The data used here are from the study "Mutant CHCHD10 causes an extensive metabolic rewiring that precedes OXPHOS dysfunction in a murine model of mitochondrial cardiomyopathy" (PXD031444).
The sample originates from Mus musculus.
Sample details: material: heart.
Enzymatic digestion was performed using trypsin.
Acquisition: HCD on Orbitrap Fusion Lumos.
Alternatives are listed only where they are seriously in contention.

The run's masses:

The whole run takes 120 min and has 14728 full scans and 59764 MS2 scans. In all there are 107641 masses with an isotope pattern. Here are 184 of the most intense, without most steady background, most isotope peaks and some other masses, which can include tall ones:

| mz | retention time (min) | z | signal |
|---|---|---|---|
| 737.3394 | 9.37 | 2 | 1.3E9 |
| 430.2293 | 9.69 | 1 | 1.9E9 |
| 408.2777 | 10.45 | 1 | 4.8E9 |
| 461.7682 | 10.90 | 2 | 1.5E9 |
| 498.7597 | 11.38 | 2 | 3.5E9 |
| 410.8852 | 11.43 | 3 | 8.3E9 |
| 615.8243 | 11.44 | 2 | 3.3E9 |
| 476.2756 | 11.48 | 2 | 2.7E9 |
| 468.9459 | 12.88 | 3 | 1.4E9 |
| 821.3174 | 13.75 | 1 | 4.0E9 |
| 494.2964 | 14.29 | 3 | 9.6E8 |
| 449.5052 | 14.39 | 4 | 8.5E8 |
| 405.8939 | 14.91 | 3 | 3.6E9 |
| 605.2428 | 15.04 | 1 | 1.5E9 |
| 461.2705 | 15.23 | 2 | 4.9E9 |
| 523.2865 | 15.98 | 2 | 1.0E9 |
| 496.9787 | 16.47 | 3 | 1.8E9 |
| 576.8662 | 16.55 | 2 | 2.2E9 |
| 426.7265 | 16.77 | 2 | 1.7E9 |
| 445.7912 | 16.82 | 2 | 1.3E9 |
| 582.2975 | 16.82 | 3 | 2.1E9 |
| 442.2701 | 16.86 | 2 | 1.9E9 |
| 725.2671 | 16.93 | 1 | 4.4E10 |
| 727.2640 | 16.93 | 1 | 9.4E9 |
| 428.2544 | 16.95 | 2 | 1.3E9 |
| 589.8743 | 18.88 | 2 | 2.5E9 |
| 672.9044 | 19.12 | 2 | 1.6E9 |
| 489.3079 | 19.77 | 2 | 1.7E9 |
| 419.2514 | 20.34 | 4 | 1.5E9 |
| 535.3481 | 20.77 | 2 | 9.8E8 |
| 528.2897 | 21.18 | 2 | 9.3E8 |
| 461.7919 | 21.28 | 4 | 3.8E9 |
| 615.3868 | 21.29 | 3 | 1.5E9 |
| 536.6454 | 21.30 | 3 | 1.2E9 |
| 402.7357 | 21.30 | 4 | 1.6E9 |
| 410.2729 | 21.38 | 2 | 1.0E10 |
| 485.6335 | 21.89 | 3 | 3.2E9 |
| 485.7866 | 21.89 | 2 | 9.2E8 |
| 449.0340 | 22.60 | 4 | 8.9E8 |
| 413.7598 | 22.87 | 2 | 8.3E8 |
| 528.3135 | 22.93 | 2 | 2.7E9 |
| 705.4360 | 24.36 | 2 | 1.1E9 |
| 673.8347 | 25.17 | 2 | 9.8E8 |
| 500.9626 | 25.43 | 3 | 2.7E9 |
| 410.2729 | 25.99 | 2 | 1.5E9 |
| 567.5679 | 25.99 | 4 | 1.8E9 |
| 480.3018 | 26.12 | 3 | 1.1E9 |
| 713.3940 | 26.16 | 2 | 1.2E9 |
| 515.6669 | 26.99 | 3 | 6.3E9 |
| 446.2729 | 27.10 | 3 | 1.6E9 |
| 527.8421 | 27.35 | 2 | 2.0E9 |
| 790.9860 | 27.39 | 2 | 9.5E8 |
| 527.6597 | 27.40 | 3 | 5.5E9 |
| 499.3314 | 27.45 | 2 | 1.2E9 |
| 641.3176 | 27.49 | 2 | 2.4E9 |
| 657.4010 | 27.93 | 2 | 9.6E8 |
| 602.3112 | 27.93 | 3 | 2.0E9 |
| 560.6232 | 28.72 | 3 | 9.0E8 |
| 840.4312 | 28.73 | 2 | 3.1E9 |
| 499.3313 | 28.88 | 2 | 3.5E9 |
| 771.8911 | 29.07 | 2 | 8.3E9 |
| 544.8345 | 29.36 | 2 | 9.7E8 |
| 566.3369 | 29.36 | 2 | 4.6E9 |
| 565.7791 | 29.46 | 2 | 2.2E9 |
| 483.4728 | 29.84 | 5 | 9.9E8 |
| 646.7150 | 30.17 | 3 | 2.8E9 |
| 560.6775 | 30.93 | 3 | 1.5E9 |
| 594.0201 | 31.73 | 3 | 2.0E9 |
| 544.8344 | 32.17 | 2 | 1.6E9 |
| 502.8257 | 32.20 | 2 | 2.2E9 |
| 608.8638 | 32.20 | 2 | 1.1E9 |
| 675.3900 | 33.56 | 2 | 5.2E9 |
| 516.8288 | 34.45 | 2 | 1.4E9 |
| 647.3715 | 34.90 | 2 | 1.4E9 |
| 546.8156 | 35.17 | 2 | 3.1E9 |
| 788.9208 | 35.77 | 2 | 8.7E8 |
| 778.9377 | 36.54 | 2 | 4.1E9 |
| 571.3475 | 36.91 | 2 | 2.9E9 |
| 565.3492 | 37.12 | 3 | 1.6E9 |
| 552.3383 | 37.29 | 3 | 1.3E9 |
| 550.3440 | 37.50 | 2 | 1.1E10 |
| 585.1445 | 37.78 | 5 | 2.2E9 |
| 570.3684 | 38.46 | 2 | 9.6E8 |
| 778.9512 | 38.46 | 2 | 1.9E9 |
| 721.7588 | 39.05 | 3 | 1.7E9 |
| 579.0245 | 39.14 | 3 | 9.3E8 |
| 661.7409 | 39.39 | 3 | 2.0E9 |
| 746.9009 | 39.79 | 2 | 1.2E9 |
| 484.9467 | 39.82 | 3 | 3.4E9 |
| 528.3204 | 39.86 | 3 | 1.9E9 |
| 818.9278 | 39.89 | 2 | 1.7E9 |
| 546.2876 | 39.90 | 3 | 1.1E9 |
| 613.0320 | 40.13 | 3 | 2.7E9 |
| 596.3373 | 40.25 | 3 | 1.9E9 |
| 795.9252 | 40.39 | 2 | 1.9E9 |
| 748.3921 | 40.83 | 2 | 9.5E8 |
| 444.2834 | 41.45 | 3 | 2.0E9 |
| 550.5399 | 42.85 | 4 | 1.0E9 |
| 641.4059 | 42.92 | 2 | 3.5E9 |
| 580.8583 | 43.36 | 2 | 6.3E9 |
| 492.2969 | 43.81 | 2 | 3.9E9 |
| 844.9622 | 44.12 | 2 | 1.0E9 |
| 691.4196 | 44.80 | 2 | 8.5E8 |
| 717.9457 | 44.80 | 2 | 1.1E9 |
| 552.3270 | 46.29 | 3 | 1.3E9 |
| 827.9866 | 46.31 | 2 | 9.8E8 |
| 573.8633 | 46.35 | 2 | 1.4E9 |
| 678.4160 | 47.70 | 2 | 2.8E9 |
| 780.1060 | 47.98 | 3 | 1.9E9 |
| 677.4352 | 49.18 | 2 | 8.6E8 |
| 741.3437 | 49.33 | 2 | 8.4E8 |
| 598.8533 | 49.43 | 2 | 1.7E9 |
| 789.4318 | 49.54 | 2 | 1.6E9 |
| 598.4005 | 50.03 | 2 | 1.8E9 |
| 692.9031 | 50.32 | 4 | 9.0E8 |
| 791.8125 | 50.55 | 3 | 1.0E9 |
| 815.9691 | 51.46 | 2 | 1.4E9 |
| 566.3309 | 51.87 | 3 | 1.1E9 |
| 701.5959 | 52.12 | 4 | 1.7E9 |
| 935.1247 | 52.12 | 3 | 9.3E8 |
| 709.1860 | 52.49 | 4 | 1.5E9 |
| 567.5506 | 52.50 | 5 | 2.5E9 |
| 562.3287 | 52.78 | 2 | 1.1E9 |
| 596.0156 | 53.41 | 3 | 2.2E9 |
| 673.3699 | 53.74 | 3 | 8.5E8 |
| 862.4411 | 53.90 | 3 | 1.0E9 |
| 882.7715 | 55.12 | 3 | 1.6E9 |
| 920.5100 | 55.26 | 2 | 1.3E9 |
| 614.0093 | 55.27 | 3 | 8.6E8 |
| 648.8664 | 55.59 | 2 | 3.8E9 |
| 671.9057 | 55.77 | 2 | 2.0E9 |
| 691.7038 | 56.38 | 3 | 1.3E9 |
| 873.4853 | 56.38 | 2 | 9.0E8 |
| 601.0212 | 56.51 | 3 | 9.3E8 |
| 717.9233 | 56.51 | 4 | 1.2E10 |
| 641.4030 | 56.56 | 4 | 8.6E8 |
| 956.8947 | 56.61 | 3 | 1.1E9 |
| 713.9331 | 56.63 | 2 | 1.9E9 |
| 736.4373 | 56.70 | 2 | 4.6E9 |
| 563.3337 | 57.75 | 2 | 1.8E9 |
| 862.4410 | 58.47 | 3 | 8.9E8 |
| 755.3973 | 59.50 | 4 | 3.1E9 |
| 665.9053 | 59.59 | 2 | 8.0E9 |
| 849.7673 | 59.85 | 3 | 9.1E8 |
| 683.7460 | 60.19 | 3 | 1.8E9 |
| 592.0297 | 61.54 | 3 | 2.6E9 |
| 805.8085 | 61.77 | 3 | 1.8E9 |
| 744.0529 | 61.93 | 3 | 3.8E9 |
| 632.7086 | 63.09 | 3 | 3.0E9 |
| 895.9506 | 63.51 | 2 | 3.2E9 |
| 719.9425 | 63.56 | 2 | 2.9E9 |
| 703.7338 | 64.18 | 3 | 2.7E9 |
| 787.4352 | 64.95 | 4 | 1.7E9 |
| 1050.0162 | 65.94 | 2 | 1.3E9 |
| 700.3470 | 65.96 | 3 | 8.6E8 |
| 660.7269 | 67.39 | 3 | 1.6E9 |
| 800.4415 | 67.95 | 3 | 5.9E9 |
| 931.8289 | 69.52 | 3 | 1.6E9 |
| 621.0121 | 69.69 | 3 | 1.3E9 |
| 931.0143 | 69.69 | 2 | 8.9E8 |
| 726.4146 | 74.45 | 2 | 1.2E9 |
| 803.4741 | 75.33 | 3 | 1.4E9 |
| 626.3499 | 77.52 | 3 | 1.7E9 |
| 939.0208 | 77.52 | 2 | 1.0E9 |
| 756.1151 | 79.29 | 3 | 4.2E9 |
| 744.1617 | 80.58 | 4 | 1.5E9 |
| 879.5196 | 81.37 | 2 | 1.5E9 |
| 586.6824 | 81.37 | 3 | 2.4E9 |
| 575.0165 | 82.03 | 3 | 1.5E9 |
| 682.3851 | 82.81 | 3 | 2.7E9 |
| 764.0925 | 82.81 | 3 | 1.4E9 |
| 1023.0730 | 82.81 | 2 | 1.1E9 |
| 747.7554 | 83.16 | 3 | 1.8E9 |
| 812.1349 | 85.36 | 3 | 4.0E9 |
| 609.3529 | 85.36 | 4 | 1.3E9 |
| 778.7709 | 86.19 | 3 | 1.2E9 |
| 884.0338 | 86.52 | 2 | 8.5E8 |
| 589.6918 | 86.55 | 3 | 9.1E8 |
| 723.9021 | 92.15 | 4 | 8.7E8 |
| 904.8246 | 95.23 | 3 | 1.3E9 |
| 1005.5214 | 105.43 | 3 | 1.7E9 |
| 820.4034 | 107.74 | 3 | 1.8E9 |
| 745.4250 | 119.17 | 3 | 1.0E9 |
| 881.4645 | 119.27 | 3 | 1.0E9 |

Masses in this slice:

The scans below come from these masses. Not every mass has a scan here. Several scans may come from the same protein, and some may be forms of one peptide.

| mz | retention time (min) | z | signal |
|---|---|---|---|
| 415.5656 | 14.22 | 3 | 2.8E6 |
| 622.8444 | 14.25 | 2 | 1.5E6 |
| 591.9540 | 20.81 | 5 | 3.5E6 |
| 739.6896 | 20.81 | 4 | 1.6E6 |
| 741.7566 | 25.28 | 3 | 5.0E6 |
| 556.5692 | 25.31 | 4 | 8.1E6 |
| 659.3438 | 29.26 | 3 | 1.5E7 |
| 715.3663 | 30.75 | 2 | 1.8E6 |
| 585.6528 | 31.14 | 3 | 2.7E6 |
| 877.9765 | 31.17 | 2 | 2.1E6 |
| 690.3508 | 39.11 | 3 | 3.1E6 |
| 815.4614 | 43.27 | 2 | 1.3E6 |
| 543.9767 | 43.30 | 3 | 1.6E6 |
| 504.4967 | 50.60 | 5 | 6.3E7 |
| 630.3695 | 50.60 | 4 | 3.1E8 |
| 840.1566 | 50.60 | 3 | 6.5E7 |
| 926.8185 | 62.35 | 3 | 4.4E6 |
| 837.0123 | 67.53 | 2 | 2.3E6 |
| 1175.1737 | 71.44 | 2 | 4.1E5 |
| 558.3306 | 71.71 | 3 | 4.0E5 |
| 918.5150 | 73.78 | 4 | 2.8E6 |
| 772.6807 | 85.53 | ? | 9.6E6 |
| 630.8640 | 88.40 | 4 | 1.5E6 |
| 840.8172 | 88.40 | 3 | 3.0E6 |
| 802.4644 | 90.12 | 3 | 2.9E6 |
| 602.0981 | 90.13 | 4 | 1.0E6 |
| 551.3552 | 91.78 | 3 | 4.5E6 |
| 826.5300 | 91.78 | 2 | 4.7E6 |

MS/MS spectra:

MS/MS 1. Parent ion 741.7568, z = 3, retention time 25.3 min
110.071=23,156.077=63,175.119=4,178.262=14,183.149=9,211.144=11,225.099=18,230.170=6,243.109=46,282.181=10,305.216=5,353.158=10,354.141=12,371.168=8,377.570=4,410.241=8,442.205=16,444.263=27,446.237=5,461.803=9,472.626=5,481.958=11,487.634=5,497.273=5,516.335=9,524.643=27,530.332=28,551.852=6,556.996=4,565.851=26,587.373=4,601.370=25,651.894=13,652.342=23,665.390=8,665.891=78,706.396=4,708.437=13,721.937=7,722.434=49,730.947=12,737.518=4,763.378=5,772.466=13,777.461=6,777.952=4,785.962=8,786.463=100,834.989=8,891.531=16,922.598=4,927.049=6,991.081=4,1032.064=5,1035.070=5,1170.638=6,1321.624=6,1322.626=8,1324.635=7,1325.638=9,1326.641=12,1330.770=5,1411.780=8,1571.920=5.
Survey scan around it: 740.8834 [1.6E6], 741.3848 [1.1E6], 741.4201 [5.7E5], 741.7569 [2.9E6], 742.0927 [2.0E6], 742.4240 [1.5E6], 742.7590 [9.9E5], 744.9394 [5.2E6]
What it could be:
1. (+304.21)-K(+304.21)GQHAAEIQPLAQSH	99%
Protein: Myoglobin (Mb, P04247)
Marked peaks:
H immonium: 110.071
y1: 156.077
int PL-CO: 183.149
int PL: 211.144
y2-H2O: 225.099
y2: 243.109
int PLA: 282.181
tag ion: 305.216
y3-H2O: 353.158
y3-NH3: 354.141
y3: 371.168
int QPLA: 410.241
y4: 442.205
b3^2+: 461.803
int PLAQS: 497.273
b4^2+: 530.332
b5^2+: 565.851
b6^2+: 601.370
y6: 652.342
b7^2+: 665.891
b8^2+: 722.434
b1: 737.518
y7-NH3: 763.378
b9-H2O^2+: 777.461
b9-NH3^2+: 777.952
b9^2+: 786.463
b10^2+: 834.989
b11^2+: 891.531
b3: 922.598
b12^2+: 927.049
b13^2+: 991.081
b7: 1330.770
b9: 1571.920

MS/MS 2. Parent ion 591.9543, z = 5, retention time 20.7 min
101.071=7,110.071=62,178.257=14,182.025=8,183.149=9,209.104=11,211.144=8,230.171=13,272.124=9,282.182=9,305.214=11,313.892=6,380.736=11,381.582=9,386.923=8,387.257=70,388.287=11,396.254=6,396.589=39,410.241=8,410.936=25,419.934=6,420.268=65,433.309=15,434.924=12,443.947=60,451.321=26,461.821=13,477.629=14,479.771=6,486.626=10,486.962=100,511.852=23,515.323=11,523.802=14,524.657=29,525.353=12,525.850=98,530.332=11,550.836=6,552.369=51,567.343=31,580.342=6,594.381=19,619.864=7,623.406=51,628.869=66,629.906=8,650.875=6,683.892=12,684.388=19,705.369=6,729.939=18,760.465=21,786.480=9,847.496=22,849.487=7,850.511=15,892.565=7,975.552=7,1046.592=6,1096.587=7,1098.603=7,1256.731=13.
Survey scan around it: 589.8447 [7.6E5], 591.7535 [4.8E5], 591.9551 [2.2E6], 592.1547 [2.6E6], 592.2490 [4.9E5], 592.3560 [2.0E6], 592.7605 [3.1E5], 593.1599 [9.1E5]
What it could be:
1. (+304.21)-KK(+304.21)GQHAAEIQPLAQSHATK(+304.21)	85%
2. K(+304.21)K(+304.21)GQHAAEIQPLAQSHATK(+304.21)	10%
Protein: Myoglobin (Mb, P04247)
Marked peaks (first sequence):
Q immonium: 101.071
H immonium: 110.071
int PL-CO: 183.149
int HA: 209.104
int PL: 211.144
int AAE: 272.124
int PLA: 282.182
tag ion: 305.214
y4^2+: 380.736
b5^3+: 396.589
int QPLA: 410.241
b6^3+: 420.268
b1: 433.309
b7^3+: 443.947
y1: 451.321
b3^2+: 461.821
y6-NH3^2+: 479.771
b8^3+: 486.962
y7^2+: 523.802
b9^3+: 524.657
b4^2+: 525.850
y2: 552.369
b10^3+: 567.343
y8^2+: 580.342
b5^2+: 594.381
y9-H2O^2+: 619.864
y3: 623.406
y9^2+: 628.869
y10-H2O^2+: 683.892
y10-NH3^2+: 684.388
b8^2+: 729.939
y4: 760.465
b9^2+: 786.480
y5: 847.496
y13^2+: 849.487
b10^2+: 850.511
y6: 975.552
y7: 1046.592
y9: 1256.731

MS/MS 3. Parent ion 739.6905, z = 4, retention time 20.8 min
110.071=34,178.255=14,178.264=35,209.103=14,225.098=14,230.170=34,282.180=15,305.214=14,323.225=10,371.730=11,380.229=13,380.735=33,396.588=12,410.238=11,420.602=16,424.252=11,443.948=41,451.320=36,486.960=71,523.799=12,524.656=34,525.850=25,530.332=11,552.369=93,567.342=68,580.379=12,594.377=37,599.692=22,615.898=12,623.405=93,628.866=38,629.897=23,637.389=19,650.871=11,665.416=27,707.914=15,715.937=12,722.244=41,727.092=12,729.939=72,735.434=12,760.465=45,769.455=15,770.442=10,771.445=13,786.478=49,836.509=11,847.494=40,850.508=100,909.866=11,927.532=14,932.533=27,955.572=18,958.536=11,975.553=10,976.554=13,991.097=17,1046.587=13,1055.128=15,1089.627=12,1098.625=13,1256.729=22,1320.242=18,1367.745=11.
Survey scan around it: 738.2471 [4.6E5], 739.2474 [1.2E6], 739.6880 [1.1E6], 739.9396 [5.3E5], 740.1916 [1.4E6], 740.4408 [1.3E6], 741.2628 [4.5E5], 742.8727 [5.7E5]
Same neutral mass as scan 2, at another charge and at about the same time. The peaks in common include that scan's y4, y4^2+, y5, y6, y7, y7^2+, y9 and y9^2+.
What it could be:
1. (+304.21)-KK(+304.21)GQHAAEIQPLAQSHATK(+304.21)	95%
Protein: Myoglobin (Mb, P04247)
Marked peaks:
H immonium: 110.071
int HA: 209.103
int SH: 225.098
int PLA: 282.180
tag ion: 305.214
y4-H2O^2+: 371.730
y4^2+: 380.735
b5^3+: 396.588
int QPLA: 410.238
y5^2+: 424.252
b7^3+: 443.948
y1: 451.320
b8^3+: 486.960
y7^2+: 523.799
b9^3+: 524.656
b4^2+: 525.850
y2: 552.369
b10^3+: 567.342
b5^2+: 594.377
b11^3+: 599.692
y3: 623.405
y9^2+: 628.866
b6^2+: 629.897
b12^3+: 637.389
b7^2+: 665.416
b8^2+: 729.939
p-NH3^4+: 735.434
y4: 760.465
b9^2+: 786.478
y5: 847.494
b10^2+: 850.508
b12^2+: 955.572
y6-NH3: 958.536
y6: 975.553
b13^2+: 991.097
y7: 1046.587
b14^2+: 1055.128
b15-H2O^2+: 1089.627
y9: 1256.729

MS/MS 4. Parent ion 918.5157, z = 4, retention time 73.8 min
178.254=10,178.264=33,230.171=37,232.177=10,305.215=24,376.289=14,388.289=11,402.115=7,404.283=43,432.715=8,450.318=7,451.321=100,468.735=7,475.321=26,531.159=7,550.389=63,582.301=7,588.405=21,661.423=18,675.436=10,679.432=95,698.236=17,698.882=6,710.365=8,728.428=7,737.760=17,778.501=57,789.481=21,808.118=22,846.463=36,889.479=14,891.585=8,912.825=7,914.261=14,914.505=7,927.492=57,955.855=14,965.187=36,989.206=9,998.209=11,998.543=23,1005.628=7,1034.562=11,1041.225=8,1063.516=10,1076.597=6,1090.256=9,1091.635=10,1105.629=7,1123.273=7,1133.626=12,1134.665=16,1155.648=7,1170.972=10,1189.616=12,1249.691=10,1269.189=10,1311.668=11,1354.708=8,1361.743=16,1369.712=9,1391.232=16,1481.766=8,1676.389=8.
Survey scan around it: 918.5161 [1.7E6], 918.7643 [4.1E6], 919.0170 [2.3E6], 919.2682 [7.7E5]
What it could be:
1. (+304.21)-VALSNMNVIDRK(+304.21)PYPDDENLVEVK(+304.21)	99%
Protein: Puromycin-sensitive aminopeptidase (Npepps, Q11011)
Marked peaks:
tag ion: 305.215
a1: 376.289
b1: 404.283
y1: 451.321
b2: 475.321
y2: 550.389
b3: 588.405
y3-H2O: 661.423
b4: 675.436
y3: 679.432
y4: 778.501
b5: 789.481
b16^3+: 808.118
b17^3+: 846.463
b18^3+: 889.479
y5: 891.585
p-NH3^4+: 914.261
p-NH3^4+ isotope: 914.505
b19^3+: 927.492
b20^3+: 965.187
b21^3+: 998.209
b21^3+ isotope: 998.543
y6: 1005.628
b7: 1034.562
b22^3+: 1041.225
b14^2+: 1105.629
b8: 1133.626
y7: 1134.665
y14^2+: 1155.648
y8: 1249.691
b17^2+: 1269.189
b10: 1361.743

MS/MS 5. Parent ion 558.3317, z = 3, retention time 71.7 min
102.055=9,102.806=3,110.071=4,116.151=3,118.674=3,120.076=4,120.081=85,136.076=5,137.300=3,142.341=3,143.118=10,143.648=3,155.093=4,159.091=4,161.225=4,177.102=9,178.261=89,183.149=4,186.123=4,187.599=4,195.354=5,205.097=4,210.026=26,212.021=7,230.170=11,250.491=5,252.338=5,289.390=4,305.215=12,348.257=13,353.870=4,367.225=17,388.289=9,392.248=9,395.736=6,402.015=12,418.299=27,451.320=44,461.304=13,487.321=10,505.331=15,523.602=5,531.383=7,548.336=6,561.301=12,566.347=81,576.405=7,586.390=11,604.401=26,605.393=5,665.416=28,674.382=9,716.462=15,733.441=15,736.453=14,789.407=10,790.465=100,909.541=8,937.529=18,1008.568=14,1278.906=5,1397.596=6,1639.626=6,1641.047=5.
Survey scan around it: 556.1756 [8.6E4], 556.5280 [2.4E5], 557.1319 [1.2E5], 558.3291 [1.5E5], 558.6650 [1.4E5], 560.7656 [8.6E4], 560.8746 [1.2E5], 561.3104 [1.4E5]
What it could be:
1. (+304.21)-LSVEGFAVDK(+304.21)	99%
Protein: Puromycin-sensitive aminopeptidase (Npepps, Q11011)
Marked peaks:
E immonium: 102.055
F immonium: 120.081
int GF-CO: 177.102
int GF: 205.097
tag ion: 305.215
b1: 418.299
y1: 451.320
b2-H2O: 487.321
b2: 505.331
y2-H2O: 548.336
y2: 566.347
a3: 576.405
b3-H2O: 586.390
b3: 604.401
y3: 665.416
b4: 733.441
y4: 736.453
b5: 790.465
a6: 909.541
b6: 937.529
b7: 1008.568

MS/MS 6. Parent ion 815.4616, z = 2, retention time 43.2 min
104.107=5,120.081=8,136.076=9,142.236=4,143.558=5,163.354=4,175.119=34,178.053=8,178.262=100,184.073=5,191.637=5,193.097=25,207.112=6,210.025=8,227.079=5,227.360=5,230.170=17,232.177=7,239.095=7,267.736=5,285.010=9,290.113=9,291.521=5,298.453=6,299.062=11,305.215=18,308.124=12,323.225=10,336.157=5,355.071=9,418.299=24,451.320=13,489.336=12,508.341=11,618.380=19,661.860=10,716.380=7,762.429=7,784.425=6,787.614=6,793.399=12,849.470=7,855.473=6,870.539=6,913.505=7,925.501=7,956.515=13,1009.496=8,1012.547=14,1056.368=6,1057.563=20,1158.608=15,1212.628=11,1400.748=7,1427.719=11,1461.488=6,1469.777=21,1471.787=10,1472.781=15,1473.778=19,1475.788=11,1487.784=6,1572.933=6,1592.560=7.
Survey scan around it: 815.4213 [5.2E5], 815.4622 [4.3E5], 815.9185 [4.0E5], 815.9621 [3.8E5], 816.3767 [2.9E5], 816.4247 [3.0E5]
What it could be:
1. (+304.21)-LAESGSC(+57.02)LGK(+304.21)	99%
Protein: FAD synthase (Flad1, Q8R123)
Marked peaks:
tag ion: 305.215
b1: 418.299
y1: 451.320
b2: 489.336
y2: 508.341
b3: 618.380
b5: 762.429
b6: 849.470
y6: 925.501
b7: 1009.496
y7: 1012.547
y9: 1212.628

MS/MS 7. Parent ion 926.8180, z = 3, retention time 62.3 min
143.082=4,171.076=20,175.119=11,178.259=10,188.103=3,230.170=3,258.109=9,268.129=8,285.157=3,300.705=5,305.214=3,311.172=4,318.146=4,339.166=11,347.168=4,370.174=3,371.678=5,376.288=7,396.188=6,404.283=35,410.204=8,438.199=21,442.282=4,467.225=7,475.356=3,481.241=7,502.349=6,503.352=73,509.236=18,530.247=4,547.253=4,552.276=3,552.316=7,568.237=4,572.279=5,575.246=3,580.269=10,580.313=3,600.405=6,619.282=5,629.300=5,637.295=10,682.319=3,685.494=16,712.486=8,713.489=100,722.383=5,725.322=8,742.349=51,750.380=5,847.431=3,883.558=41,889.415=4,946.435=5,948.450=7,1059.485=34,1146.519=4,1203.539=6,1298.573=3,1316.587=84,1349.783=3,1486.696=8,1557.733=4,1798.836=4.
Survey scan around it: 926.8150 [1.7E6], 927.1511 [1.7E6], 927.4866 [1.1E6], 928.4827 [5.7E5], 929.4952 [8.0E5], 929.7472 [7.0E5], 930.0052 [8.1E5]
What it could be:
1. (+304.21)-VVPLP(+15.99)GPP(+15.99)GAAGLP(+15.99)GSP(+15.99)GFP(+15.99)GPQGDR	70%
Protein: Collagen alpha-1(IV) chain (Col4a1, P02463), if the peptide is right
Marked peaks:
int AA: 143.082
int P(+15.99)G: 171.076
y1: 175.119
int P(+15.99)GS: 258.109
int P(+15.99)GP: 268.129
tag ion: 305.214
int P(+15.99)GF: 318.146
int PP(+15.99)GA: 339.166
y3: 347.168
int P(+15.99)GAAG: 370.174
y7^2+: 371.678
a1: 376.288
int P(+15.99)GPQ: 396.188
b1: 404.283
int PP(+15.99)GAA: 410.204
int P(+15.99)GPP(+15.99)G: 438.199
int PP(+15.99)GAAG: 467.225
a2: 475.356
b2: 503.352
int P(+15.99)GPP(+15.99)GA: 509.236
y10^2+: 530.247
int P(+15.99)GPQGD: 568.237
y5: 572.279
int P(+15.99)GSP(+15.99)GF: 575.246
b3: 600.405
y6: 629.300
a4: 685.494
b4: 713.489
y7-NH3: 725.322
y7: 742.349
b6: 883.558
y8: 889.415
y9: 946.435
y20^2+: 948.450
y10: 1059.485
y11: 1146.519
y12: 1203.539
y13-H2O: 1298.573
y13: 1316.587
b12: 1349.783
y15: 1486.696
y16: 1557.733
y19: 1798.836

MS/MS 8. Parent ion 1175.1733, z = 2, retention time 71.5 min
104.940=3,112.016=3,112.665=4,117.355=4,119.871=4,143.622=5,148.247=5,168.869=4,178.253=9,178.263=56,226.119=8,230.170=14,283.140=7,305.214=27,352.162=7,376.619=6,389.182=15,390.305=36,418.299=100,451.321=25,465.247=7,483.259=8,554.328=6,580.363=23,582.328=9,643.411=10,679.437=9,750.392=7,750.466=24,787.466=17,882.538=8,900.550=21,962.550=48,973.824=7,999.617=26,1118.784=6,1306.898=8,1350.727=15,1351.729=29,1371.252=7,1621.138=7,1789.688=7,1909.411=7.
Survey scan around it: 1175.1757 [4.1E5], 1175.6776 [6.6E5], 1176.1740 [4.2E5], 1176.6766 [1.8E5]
What it could be:
1. (+304.21)-LPQGSLVPYQPDAVEK(+304.21)	99%
Protein: FAD synthase (Flad1, Q8R123)
Marked peaks:
int PQ: 226.119
int PQG: 283.140
tag ion: 305.214
int PYQ: 389.182
a1: 390.305
b1: 418.299
y1: 451.321
int PQGSL: 483.259
y2: 580.363
int PQGSLV: 582.328
b3: 643.411
y3: 679.437
y4: 750.466
b5: 787.466
b6-H2O: 882.538
b6: 900.550
y6: 962.550
b7: 999.617
y9: 1350.727

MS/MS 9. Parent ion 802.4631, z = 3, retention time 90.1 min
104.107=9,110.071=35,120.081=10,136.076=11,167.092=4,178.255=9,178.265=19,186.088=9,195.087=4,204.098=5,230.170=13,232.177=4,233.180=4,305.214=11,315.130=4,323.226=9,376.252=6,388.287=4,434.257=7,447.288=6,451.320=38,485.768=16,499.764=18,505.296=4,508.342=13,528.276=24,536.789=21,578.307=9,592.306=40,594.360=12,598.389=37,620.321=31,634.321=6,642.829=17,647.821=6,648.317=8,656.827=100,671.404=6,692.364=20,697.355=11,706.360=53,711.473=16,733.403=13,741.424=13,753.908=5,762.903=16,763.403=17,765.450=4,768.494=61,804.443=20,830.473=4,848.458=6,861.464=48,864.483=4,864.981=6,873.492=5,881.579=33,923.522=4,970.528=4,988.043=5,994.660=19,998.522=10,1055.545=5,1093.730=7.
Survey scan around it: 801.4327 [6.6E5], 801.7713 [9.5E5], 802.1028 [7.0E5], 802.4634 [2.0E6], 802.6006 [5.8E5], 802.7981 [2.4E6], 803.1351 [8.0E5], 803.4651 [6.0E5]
What it could be:
1. (+304.21)-EADLAGHGQEVLIGLFK(+304.21)	99%
Protein: Myoglobin (Mb, P04247)
Marked peaks:
H immonium: 110.071
F immonium: 120.081
int GH-CO: 167.092
int GQ: 186.088
int GH: 195.087
tag ion: 305.214
int GQE: 315.130
b1: 434.257
y1: 451.320
b7^2+: 499.764
b2: 505.296
b8^2+: 528.276
b9^2+: 592.306
y2: 598.389
b3: 620.321
b10-H2O^2+: 647.821
b10-NH3^2+: 648.317
b10^2+: 656.827
b11-H2O^2+: 697.355
b11^2+: 706.360
y3: 711.473
b4: 733.403
b12^2+: 762.903
b12^2+ isotope: 763.403
y4: 768.494
b5: 804.443
b6: 861.464
y5: 881.579
a7: 970.528
y6: 994.660
b7: 998.522
b8: 1055.545
y7: 1093.730

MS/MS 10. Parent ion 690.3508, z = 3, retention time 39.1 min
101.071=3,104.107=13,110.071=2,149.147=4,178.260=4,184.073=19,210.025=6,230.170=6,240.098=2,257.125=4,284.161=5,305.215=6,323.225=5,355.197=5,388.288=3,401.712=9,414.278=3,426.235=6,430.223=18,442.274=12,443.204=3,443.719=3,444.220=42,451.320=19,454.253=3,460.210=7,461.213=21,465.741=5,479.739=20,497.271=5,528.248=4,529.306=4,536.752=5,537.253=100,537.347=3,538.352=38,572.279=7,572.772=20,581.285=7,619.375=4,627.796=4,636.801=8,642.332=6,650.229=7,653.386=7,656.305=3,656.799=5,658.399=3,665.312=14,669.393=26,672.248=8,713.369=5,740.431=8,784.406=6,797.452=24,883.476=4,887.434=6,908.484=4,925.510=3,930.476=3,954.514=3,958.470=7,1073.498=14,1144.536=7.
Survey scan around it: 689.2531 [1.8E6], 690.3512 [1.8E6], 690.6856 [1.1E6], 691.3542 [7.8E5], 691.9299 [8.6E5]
What it could be:
1. (+304.21)-HSGD(-18.01)FGADAQGAMSK(+304.21)	80%
Protein: Myoglobin (Mb, P04247), if the peptide is right
Marked peaks:
Q immonium: 101.071
H immonium: 110.071
int AQG: 257.125
tag ion: 305.215
a1: 414.278
b1: 442.274
b6^2+: 444.220
y1: 451.320
y6-H2O^2+: 454.253
b7^2+: 479.739
b8-H2O^2+: 528.248
b2: 529.306
b8^2+: 537.253
y2: 538.352
b9^2+: 572.772
b10-H2O^2+: 627.796
b10^2+: 636.801
b11-H2O^2+: 656.305
b11-NH3^2+: 656.799
b11^2+: 665.312
y3: 669.393
y4: 740.431
y5: 797.452
b6: 887.434
y6-NH3: 908.484
y6: 925.510
a7: 930.476
b7: 958.470
b8: 1073.498
b9: 1144.536

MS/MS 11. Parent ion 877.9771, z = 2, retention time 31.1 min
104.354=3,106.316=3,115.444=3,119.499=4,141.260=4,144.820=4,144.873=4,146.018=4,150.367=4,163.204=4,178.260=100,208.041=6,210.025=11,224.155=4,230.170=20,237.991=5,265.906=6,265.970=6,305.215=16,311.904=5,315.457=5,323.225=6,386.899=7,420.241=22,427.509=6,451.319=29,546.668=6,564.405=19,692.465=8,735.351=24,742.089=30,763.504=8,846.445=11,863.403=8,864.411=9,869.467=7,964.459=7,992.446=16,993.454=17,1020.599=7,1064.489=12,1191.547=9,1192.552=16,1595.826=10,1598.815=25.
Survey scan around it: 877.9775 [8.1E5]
What it could be:
1. (+304.21)-DAEDQEAQLK(+304.21)	99%
Protein: Nuclear migration protein nudC (Nudc, O35685)
Marked peaks:
tag ion: 305.215
b1: 420.241
y1: 451.319
y2: 564.405
y3: 692.465
b4: 735.351
y4: 763.504
b5: 863.403
p-NH3^2+: 869.467
a6: 964.459
b6: 992.446
b6 isotope: 993.454
y6: 1020.599
b8: 1191.547

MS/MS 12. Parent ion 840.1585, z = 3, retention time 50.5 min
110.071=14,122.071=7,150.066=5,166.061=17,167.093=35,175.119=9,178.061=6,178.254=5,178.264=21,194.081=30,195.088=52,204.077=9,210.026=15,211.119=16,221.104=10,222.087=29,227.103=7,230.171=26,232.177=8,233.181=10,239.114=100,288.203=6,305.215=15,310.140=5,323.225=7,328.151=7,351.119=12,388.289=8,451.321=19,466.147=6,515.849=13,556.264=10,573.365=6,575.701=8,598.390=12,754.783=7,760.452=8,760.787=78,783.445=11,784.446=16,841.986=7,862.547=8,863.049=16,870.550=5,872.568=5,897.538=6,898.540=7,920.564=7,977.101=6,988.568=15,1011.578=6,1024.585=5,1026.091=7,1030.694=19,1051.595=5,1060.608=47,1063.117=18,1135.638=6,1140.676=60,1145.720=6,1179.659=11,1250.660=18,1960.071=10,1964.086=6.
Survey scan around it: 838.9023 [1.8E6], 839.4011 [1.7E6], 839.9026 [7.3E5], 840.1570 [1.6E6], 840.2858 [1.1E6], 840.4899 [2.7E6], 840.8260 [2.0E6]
What it could be:
1. THPETLDK(+304.21)FDK(+304.21)FK(+304.21)	99%
Protein: Myoglobin (Mb, P04247)
Marked peaks:
H immonium: 110.071
a2: 211.119
b2-H2O: 221.104
b2: 239.114
tag ion: 305.215
int PET-H2O: 310.140
int PET: 328.151
y1: 451.321
y3^2+: 515.849
int PETLD: 556.264
y4^2+: 573.365
y2: 598.390
y11^3+: 760.787
y6^2+: 863.049
y7^2+: 920.564
y8^2+: 977.101
int PETLDK(+304.21): 988.568
y3: 1030.694
y11^2+: 1140.676
y4: 1145.720

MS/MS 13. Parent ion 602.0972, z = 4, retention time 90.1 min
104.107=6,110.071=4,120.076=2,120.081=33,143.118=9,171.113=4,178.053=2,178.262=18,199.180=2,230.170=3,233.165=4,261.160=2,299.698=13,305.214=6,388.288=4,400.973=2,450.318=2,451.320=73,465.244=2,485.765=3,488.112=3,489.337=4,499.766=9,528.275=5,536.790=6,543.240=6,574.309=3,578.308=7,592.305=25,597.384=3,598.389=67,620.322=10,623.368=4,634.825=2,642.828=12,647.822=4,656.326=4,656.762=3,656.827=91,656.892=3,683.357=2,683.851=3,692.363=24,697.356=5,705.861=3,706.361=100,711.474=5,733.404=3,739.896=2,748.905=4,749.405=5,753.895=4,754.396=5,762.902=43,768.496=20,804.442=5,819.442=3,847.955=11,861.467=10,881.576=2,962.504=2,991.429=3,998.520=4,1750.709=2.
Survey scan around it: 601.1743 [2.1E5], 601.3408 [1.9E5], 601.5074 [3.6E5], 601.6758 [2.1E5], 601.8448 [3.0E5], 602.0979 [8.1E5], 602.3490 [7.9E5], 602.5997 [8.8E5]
Same neutral mass as scan 9, in a different charge state and at about the same time. Recurring here: scan 9's b10^2+, b11^2+, b12^2+, y1, y2, y3, y4 and y5.
What it could be:
1. (+304.21)-EADLAGHGQEVLIGLFK(+304.21)	99%
Protein: Myoglobin (Mb, P04247)
Marked peaks:
H immonium: 110.071
F immonium: 120.081
int IG-CO: 143.118
int IG: 171.113
int LF-CO: 233.165
int LF: 261.160
y2^2+: 299.698
tag ion: 305.214
y1: 451.320
b7^2+: 499.766
b8^2+: 528.275
b9^2+: 592.305
y2: 598.389
b3: 620.322
b10-H2O^2+: 647.822
b10^2+: 656.827
b11-H2O^2+: 697.356
b11^2+: 706.361
y3: 711.474
b4: 733.404
b12-H2O^2+: 753.895
b12-NH3^2+: 754.396
b12^2+: 762.902
y4: 768.496
b5: 804.442
b13^2+: 819.442
b14^2+: 847.955
b6: 861.467
y5: 881.576
b7: 998.520

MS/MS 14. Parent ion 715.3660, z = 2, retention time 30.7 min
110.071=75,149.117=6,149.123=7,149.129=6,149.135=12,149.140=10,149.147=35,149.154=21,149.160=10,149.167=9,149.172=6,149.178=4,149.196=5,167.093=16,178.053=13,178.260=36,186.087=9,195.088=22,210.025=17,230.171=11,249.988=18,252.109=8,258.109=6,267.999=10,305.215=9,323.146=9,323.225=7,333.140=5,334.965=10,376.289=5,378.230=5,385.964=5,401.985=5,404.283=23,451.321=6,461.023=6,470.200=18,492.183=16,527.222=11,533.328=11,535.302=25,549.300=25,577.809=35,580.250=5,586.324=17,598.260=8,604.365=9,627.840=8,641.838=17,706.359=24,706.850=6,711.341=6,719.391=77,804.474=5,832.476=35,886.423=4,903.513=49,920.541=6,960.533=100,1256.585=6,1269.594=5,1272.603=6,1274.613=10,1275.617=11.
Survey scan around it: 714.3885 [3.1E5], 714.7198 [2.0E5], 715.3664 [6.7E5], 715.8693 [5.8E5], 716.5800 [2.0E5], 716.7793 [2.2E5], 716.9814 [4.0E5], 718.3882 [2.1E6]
What it could be:
1. (+304.21)-VEADLAGHGQE	90%
2. (+304.21)-VEADIAGHGQE	5%
Protein: Myoglobin (Mb, P04247)
Marked peaks (first sequence):
H immonium: 110.071
int GH-CO: 167.093
int GQ: 186.087
int GH: 195.088
int GHG: 252.109
y2-H2O: 258.109
tag ion: 305.215
int HGQ: 323.146
y3: 333.140
a1: 376.289
b1: 404.283
y4: 470.200
y5: 527.222
b2: 533.328
b8^2+: 549.300
b9^2+: 577.809
y6-H2O: 580.250
y6: 598.260
b3: 604.365
b10^2+: 641.838
p-H2O^2+: 706.359
p-NH3^2+: 706.850
y7: 711.341
b4: 719.391
a5: 804.474
b5: 832.476
b6: 903.513
b7: 960.533

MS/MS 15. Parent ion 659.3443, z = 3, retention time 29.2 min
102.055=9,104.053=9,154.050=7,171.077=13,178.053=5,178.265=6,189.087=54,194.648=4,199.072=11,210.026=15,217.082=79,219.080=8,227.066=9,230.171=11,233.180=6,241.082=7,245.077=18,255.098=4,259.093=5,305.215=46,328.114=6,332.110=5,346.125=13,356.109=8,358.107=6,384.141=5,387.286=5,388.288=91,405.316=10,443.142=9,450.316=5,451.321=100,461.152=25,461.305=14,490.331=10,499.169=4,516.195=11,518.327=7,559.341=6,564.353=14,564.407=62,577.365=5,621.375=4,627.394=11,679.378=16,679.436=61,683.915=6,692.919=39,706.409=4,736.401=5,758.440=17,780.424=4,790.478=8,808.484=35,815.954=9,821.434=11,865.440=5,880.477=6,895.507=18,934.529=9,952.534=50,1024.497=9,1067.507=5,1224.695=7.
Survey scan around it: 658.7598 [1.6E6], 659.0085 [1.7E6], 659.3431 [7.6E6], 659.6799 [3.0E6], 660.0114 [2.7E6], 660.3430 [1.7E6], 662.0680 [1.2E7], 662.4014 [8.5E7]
What it could be:
1. SEEDMK(+304.21)GSEDLK(+304.21)	99%
Protein: Myoglobin (Mb, P04247)
Marked peaks:
E immonium: 102.055
M immonium: 104.053
a2: 189.087
b2-H2O: 199.072
b2: 217.082
int ED-H2O: 227.066
int EE-H2O: 241.082
int ED: 245.077
int EE: 259.093
tag ion: 305.215
b3-H2O: 328.114
int SED: 332.110
b3: 346.125
b4-H2O: 443.142
y1: 451.321
b4: 461.152
int K(+304.21)G: 490.331
int MK(+304.21): 564.353
y2: 564.407
int K(+304.21)GS: 577.365
int MK(+304.21)G: 621.375
int DMK(+304.21): 679.378
y3: 679.436
y7-H2O^2+: 683.915
y7^2+: 692.919
int K(+304.21)GSE: 706.409
int DMK(+304.21)G: 736.401
y8^2+: 758.440
y9^2+: 815.954
y10^2+: 880.477
y5: 895.507
y6: 952.534
b6: 1024.497

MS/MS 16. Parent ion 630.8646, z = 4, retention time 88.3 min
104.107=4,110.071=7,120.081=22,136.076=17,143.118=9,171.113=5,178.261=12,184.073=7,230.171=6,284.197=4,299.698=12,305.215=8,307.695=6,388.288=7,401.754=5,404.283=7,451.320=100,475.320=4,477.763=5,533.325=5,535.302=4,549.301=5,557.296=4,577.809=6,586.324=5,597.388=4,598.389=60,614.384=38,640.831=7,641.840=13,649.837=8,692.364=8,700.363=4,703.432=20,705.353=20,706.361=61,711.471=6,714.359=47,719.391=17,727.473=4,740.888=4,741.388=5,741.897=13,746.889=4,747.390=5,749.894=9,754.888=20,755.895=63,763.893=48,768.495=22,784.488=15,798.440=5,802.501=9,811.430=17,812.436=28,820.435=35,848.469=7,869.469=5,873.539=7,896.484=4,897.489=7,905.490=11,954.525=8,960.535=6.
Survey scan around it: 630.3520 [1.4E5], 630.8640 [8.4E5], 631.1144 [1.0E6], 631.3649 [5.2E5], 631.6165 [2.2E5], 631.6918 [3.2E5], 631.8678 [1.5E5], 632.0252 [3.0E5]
What it could be: not identified

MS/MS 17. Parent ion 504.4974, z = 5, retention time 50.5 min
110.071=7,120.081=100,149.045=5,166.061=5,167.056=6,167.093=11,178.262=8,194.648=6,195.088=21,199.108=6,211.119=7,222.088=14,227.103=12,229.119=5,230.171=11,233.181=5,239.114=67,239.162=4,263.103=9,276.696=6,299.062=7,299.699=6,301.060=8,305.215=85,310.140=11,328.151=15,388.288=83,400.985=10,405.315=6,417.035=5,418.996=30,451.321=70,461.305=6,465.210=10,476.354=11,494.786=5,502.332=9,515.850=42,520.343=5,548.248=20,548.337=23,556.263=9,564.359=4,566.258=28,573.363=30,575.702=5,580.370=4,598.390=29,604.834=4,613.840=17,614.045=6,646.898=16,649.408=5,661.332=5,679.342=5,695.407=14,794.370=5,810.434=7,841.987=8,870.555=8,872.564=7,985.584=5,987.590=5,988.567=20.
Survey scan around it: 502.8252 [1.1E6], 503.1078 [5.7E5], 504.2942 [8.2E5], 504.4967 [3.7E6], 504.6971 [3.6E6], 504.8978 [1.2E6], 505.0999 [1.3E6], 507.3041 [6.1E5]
Same neutral mass as scan 12, in a different charge state and at about the same time. Shared peaks include scan 12's b2, y1, y2, y3^2+ and y4^2+.
What it could be:
1. THPETLDK(+304.21)FDK(+304.21)FK(+304.21)	99%
Protein: Myoglobin (Mb, P04247)
Marked peaks:
H immonium: 110.071
F immonium: 120.081
int PE-CO: 199.108
a2: 211.119
int PE: 227.103
int LD: 229.119
b2: 239.114
int FD: 263.103
y2^2+: 299.699
tag ion: 305.215
int PET-H2O: 310.140
int PET: 328.151
y1: 451.321
b4: 465.210
y3^2+: 515.850
int DK(+304.21)-CO: 520.343
b5-H2O: 548.248
int DK(+304.21): 548.337
int PETLD: 556.263
y4-H2O^2+: 564.359
b5: 566.258
y4^2+: 573.363
y6^3+: 575.702
y2: 598.390
b8-H2O^2+: 604.834
b8^2+: 613.840
y7^3+: 614.045
y5^2+: 646.898
b6-H2O: 661.332
b6: 679.342
int DK(+304.21)F: 695.407
b7: 794.370
int DK(+304.21)FD: 810.434
int PETLDK(+304.21): 988.567

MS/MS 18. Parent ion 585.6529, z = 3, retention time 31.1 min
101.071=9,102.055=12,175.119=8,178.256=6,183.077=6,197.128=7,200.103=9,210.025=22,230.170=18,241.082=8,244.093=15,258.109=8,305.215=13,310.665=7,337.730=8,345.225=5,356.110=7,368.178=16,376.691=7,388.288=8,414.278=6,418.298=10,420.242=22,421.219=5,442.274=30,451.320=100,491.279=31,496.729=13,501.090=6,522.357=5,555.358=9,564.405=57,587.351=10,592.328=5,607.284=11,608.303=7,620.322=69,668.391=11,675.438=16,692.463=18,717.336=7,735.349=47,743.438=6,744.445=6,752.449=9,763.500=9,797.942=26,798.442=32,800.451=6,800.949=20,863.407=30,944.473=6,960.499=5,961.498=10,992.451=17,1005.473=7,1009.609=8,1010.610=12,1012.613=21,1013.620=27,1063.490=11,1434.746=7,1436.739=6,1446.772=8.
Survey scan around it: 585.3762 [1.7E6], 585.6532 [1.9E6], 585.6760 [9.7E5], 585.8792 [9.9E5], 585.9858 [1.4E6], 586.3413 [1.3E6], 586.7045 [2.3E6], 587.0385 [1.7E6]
The same neutral mass as scan 11, in a different charge state and at about the same time. The peaks in common include scan 11's b1, b4, b5, b6, y1, y2, y3 and y4.
What it could be:
1. (+304.21)-DAEDQEAQLK(+304.21)	99%
Protein: Nuclear migration protein nudC (Nudc, O35685)
Marked peaks:
Q immonium: 101.071
E immonium: 102.055
int AQ: 200.103
int DQ: 244.093
int QE: 258.109
tag ion: 305.215
b1: 420.242
y1: 451.320
b2: 491.279
y2: 564.405
a3: 592.328
b3: 620.322
y3-NH3: 675.438
y3: 692.463
b4-H2O: 717.336
b4: 735.349
y4: 763.500
b5: 863.407
b6: 992.451
b7: 1063.490

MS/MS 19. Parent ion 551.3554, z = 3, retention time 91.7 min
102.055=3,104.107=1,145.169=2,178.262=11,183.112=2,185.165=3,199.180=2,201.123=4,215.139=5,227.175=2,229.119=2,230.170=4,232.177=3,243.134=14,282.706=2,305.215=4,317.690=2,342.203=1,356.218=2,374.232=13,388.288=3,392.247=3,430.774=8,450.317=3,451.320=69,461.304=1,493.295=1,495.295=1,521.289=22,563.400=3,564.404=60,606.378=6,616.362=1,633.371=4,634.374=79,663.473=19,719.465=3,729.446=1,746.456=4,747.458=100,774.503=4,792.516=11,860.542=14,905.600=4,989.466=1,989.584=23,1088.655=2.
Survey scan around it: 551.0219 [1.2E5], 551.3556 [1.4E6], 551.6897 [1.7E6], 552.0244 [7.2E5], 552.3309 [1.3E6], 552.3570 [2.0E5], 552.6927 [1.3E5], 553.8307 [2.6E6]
What it could be:
1. (+304.21)-SEIIIEVLK(+304.21)	99%
Protein: Myoglobin (Mb, P04247)
Marked peaks:
E immonium: 102.055
int II-CO: 199.180
int EV-CO: 201.123
int EI-CO: 215.139
int II: 227.175
int EV: 229.119
int EI: 243.134
y2^2+: 282.706
tag ion: 305.215
int IEV: 342.203
int EII: 356.218
b1: 392.247
y1: 451.320
a2: 493.295
b2: 521.289
y2: 564.404
a3: 606.378
b3-H2O: 616.362
b3: 634.374
y3: 663.473
a4: 719.465
b4-H2O: 729.446
b4: 747.458
y4-H2O: 774.503
y4: 792.516
b5: 860.542
y5: 905.600
b6: 989.584
b7: 1088.655

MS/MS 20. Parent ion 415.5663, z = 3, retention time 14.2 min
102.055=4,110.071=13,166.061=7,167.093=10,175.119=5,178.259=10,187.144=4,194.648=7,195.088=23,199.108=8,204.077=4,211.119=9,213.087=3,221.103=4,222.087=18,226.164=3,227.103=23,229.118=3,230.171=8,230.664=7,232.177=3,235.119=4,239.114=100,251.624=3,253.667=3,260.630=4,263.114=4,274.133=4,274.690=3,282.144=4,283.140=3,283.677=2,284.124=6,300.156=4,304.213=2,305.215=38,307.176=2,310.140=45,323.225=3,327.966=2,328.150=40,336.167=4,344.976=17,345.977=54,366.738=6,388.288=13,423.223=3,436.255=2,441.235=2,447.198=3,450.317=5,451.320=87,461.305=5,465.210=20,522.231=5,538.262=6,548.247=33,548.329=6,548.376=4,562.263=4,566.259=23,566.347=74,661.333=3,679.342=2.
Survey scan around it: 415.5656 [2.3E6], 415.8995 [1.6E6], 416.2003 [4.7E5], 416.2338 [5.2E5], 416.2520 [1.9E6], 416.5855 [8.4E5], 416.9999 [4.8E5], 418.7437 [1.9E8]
Against scan 17, the neutral mass is about 1273.77 Da lighter. Shared peaks include scan 17's b2, b4, b5, b6 and y1.
What it could be:
1. THPETLDK(+304.21)	99%
Protein: Myoglobin (Mb, P04247)
Marked peaks:
E immonium: 102.055
H immonium: 110.071
int PE-CO: 199.108
a2: 211.119
b2-H2O: 221.103
y1^2+: 226.164
int PE: 227.103
int LD: 229.118
int HP: 235.119
b2: 239.114
y2^2+: 283.677
tag ion: 305.215
int PET-H2O: 310.140
int PET: 328.150
b3: 336.167
int PETL: 441.235
b4-H2O: 447.198
y1: 451.320
b4: 465.210
a5: 538.262
b5-H2O: 548.247
b5: 566.259
y2: 566.347
b6-H2O: 661.333
b6: 679.342

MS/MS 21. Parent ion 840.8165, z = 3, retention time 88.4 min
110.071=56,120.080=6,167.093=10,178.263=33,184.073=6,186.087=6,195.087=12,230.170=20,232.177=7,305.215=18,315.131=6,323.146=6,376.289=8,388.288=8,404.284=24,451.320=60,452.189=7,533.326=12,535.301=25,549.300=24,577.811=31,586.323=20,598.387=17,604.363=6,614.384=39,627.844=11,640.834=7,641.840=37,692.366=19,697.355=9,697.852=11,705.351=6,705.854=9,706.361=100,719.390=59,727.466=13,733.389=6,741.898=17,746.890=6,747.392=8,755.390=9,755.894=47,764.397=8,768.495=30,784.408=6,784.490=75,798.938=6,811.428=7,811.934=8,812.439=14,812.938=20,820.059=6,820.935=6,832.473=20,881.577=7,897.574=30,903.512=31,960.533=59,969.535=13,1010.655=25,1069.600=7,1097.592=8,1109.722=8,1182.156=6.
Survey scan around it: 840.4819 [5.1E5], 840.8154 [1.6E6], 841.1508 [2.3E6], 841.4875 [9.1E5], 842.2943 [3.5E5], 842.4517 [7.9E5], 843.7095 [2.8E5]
What it could be: none found

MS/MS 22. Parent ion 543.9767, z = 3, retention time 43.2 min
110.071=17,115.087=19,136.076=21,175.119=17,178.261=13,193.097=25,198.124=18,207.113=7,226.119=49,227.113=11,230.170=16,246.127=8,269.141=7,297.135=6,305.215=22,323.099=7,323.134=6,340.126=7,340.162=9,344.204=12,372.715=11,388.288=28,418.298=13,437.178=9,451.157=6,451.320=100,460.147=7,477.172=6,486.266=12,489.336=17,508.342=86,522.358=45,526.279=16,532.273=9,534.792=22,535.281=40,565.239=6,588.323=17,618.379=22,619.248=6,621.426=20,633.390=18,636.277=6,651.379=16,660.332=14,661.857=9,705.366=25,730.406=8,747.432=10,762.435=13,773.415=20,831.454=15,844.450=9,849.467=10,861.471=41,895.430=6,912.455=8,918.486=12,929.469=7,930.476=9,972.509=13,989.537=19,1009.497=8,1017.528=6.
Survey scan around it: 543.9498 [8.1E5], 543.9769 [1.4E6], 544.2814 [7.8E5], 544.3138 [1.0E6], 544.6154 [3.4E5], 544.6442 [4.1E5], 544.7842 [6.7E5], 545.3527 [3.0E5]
Same neutral mass as scan 6, in a different charge state and at about the same time. Shared peaks include scan 6's b1, b2, b3, b5, b6, b7, y1 and y2.
What it could be:
1. (+304.21)-LAESGSC(+57.02)LGK(+304.21)	99%
Protein: FAD synthase (Flad1, Q8R123)
Marked peaks:
tag ion: 305.215
b1: 418.298
y1: 451.320
b2: 489.336
y2: 508.342
b3: 618.379
y3: 621.426
b5: 762.435
b6-H2O: 831.454
b6: 849.467
b7: 1009.497

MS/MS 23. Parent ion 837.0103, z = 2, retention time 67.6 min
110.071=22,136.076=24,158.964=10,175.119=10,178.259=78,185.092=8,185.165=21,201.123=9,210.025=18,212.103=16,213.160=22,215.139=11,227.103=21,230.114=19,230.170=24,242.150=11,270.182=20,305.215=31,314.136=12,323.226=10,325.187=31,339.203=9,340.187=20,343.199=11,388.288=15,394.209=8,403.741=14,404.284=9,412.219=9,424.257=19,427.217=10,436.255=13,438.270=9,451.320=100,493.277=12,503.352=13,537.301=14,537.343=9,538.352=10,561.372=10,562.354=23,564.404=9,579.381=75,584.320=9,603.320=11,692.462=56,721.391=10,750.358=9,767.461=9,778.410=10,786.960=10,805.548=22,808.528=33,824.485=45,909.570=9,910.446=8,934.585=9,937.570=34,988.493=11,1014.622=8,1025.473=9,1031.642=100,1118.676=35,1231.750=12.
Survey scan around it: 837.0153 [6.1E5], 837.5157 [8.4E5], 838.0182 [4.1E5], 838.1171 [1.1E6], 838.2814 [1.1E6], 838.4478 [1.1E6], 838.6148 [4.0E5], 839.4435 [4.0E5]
What it could be:
1. VLGATLSPELIQK(+304.21)	99%
Protein: Puromycin-sensitive aminopeptidase (Npepps, Q11011)
Marked peaks:
int SP: 185.092
a2: 185.165
int LS: 201.123
int GAT-H2O: 212.103
b2: 213.160
int TL: 215.139
int PE: 227.103
int GAT: 230.114
int IQ: 242.150
b3: 270.182
tag ion: 305.215
int SPE: 314.136
int PEL: 340.187
int LGAT: 343.199
b5-H2O: 424.257
int LSPE: 427.217
y1: 451.320
b6-H2O: 537.343
y2-H2O: 561.372
y2-NH3: 562.354
y2: 579.381
y3: 692.462
y4: 805.548
y5: 934.585
y6-NH3: 1014.622
y6: 1031.642
y7: 1118.676
y8: 1231.750

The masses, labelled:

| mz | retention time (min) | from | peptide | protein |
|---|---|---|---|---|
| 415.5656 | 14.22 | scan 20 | THPETLDK(+304.21) | Mb |
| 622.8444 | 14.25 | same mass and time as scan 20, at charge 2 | THPETLDK(+304.21) | Mb |
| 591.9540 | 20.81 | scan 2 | (+304.21)-KK(+304.21)GQHAAEIQPLAQSHATK(+304.21) (site uncertain) | Mb |
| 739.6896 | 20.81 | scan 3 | (+304.21)-KK(+304.21)GQHAAEIQPLAQSHATK(+304.21) | Mb |
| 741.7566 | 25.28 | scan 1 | (+304.21)-K(+304.21)GQHAAEIQPLAQSH | Mb |
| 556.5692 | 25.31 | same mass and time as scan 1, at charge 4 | (+304.21)-K(+304.21)GQHAAEIQPLAQSH | Mb |
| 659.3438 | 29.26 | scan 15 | SEEDMK(+304.21)GSEDLK(+304.21) | Mb |
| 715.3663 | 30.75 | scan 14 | (+304.21)-VEADLAGHGQE | Mb |
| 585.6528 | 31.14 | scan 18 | (+304.21)-DAEDQEAQLK(+304.21) | Nudc |
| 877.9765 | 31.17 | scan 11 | (+304.21)-DAEDQEAQLK(+304.21) | Nudc |
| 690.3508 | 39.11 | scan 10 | (+304.21)-HSGD(-18.01)FGADAQGAMSK(+304.21) (uncertain) | Mb, if the peptide is right |
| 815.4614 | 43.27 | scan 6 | (+304.21)-LAESGSC(+57.02)LGK(+304.21) | Flad1 |
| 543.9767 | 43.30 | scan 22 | (+304.21)-LAESGSC(+57.02)LGK(+304.21) | Flad1 |
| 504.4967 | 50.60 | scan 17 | THPETLDK(+304.21)FDK(+304.21)FK(+304.21) | Mb |
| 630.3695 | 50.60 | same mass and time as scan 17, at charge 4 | THPETLDK(+304.21)FDK(+304.21)FK(+304.21) | Mb |
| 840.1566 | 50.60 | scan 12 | THPETLDK(+304.21)FDK(+304.21)FK(+304.21) | Mb |
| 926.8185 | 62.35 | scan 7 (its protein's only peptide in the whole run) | (+304.21)-VVPLP(+15.99)GPP(+15.99)GAAGLP(+15.99)GSP(+15.99)GFP(+15.99)GPQGDR (uncertain) | Col4a1, if the peptide is right (rests on one peptide) |
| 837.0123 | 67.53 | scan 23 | VLGATLSPELIQK(+304.21) | Npepps |
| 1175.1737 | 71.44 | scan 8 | (+304.21)-LPQGSLVPYQPDAVEK(+304.21) | Flad1 |
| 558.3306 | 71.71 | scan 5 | (+304.21)-LSVEGFAVDK(+304.21) | Npepps |
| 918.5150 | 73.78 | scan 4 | (+304.21)-VALSNMNVIDRK(+304.21)PYPDDENLVEVK(+304.21) | Npepps |
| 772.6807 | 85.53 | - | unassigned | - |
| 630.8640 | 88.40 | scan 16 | unassigned | - |
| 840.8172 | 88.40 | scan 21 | unassigned | - |
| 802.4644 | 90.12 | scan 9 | (+304.21)-EADLAGHGQEVLIGLFK(+304.21) | Mb |
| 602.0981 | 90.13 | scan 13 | (+304.21)-EADLAGHGQEVLIGLFK(+304.21) | Mb |
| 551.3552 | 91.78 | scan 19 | (+304.21)-SEIIIEVLK(+304.21) | Mb |
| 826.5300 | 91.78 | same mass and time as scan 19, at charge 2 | (+304.21)-SEIIIEVLK(+304.21) | Mb |

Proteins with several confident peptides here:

- Scans 1, 2, 3, 9, 12, 13, 14, 15, 17, 19 and 20: 8 peptides of Myoglobin (Mb, P04247). These scans cover residues 18-48, 52-63, 79-97 and 109-117 of its 154 residues. Scan 10 may belong here too.
- Scans 4, 5 and 23: 3 peptides of Puromycin-sensitive aminopeptidase (Npepps, Q11011). These scans cover residues 212-235, 783-795 and 855-864 of its 920 residues.
- Scans 6, 8 and 22: 2 peptides of FAD synthase (Flad1, Q8R123). These scans cover residues 251-266 and 274-283 of its 492 residues.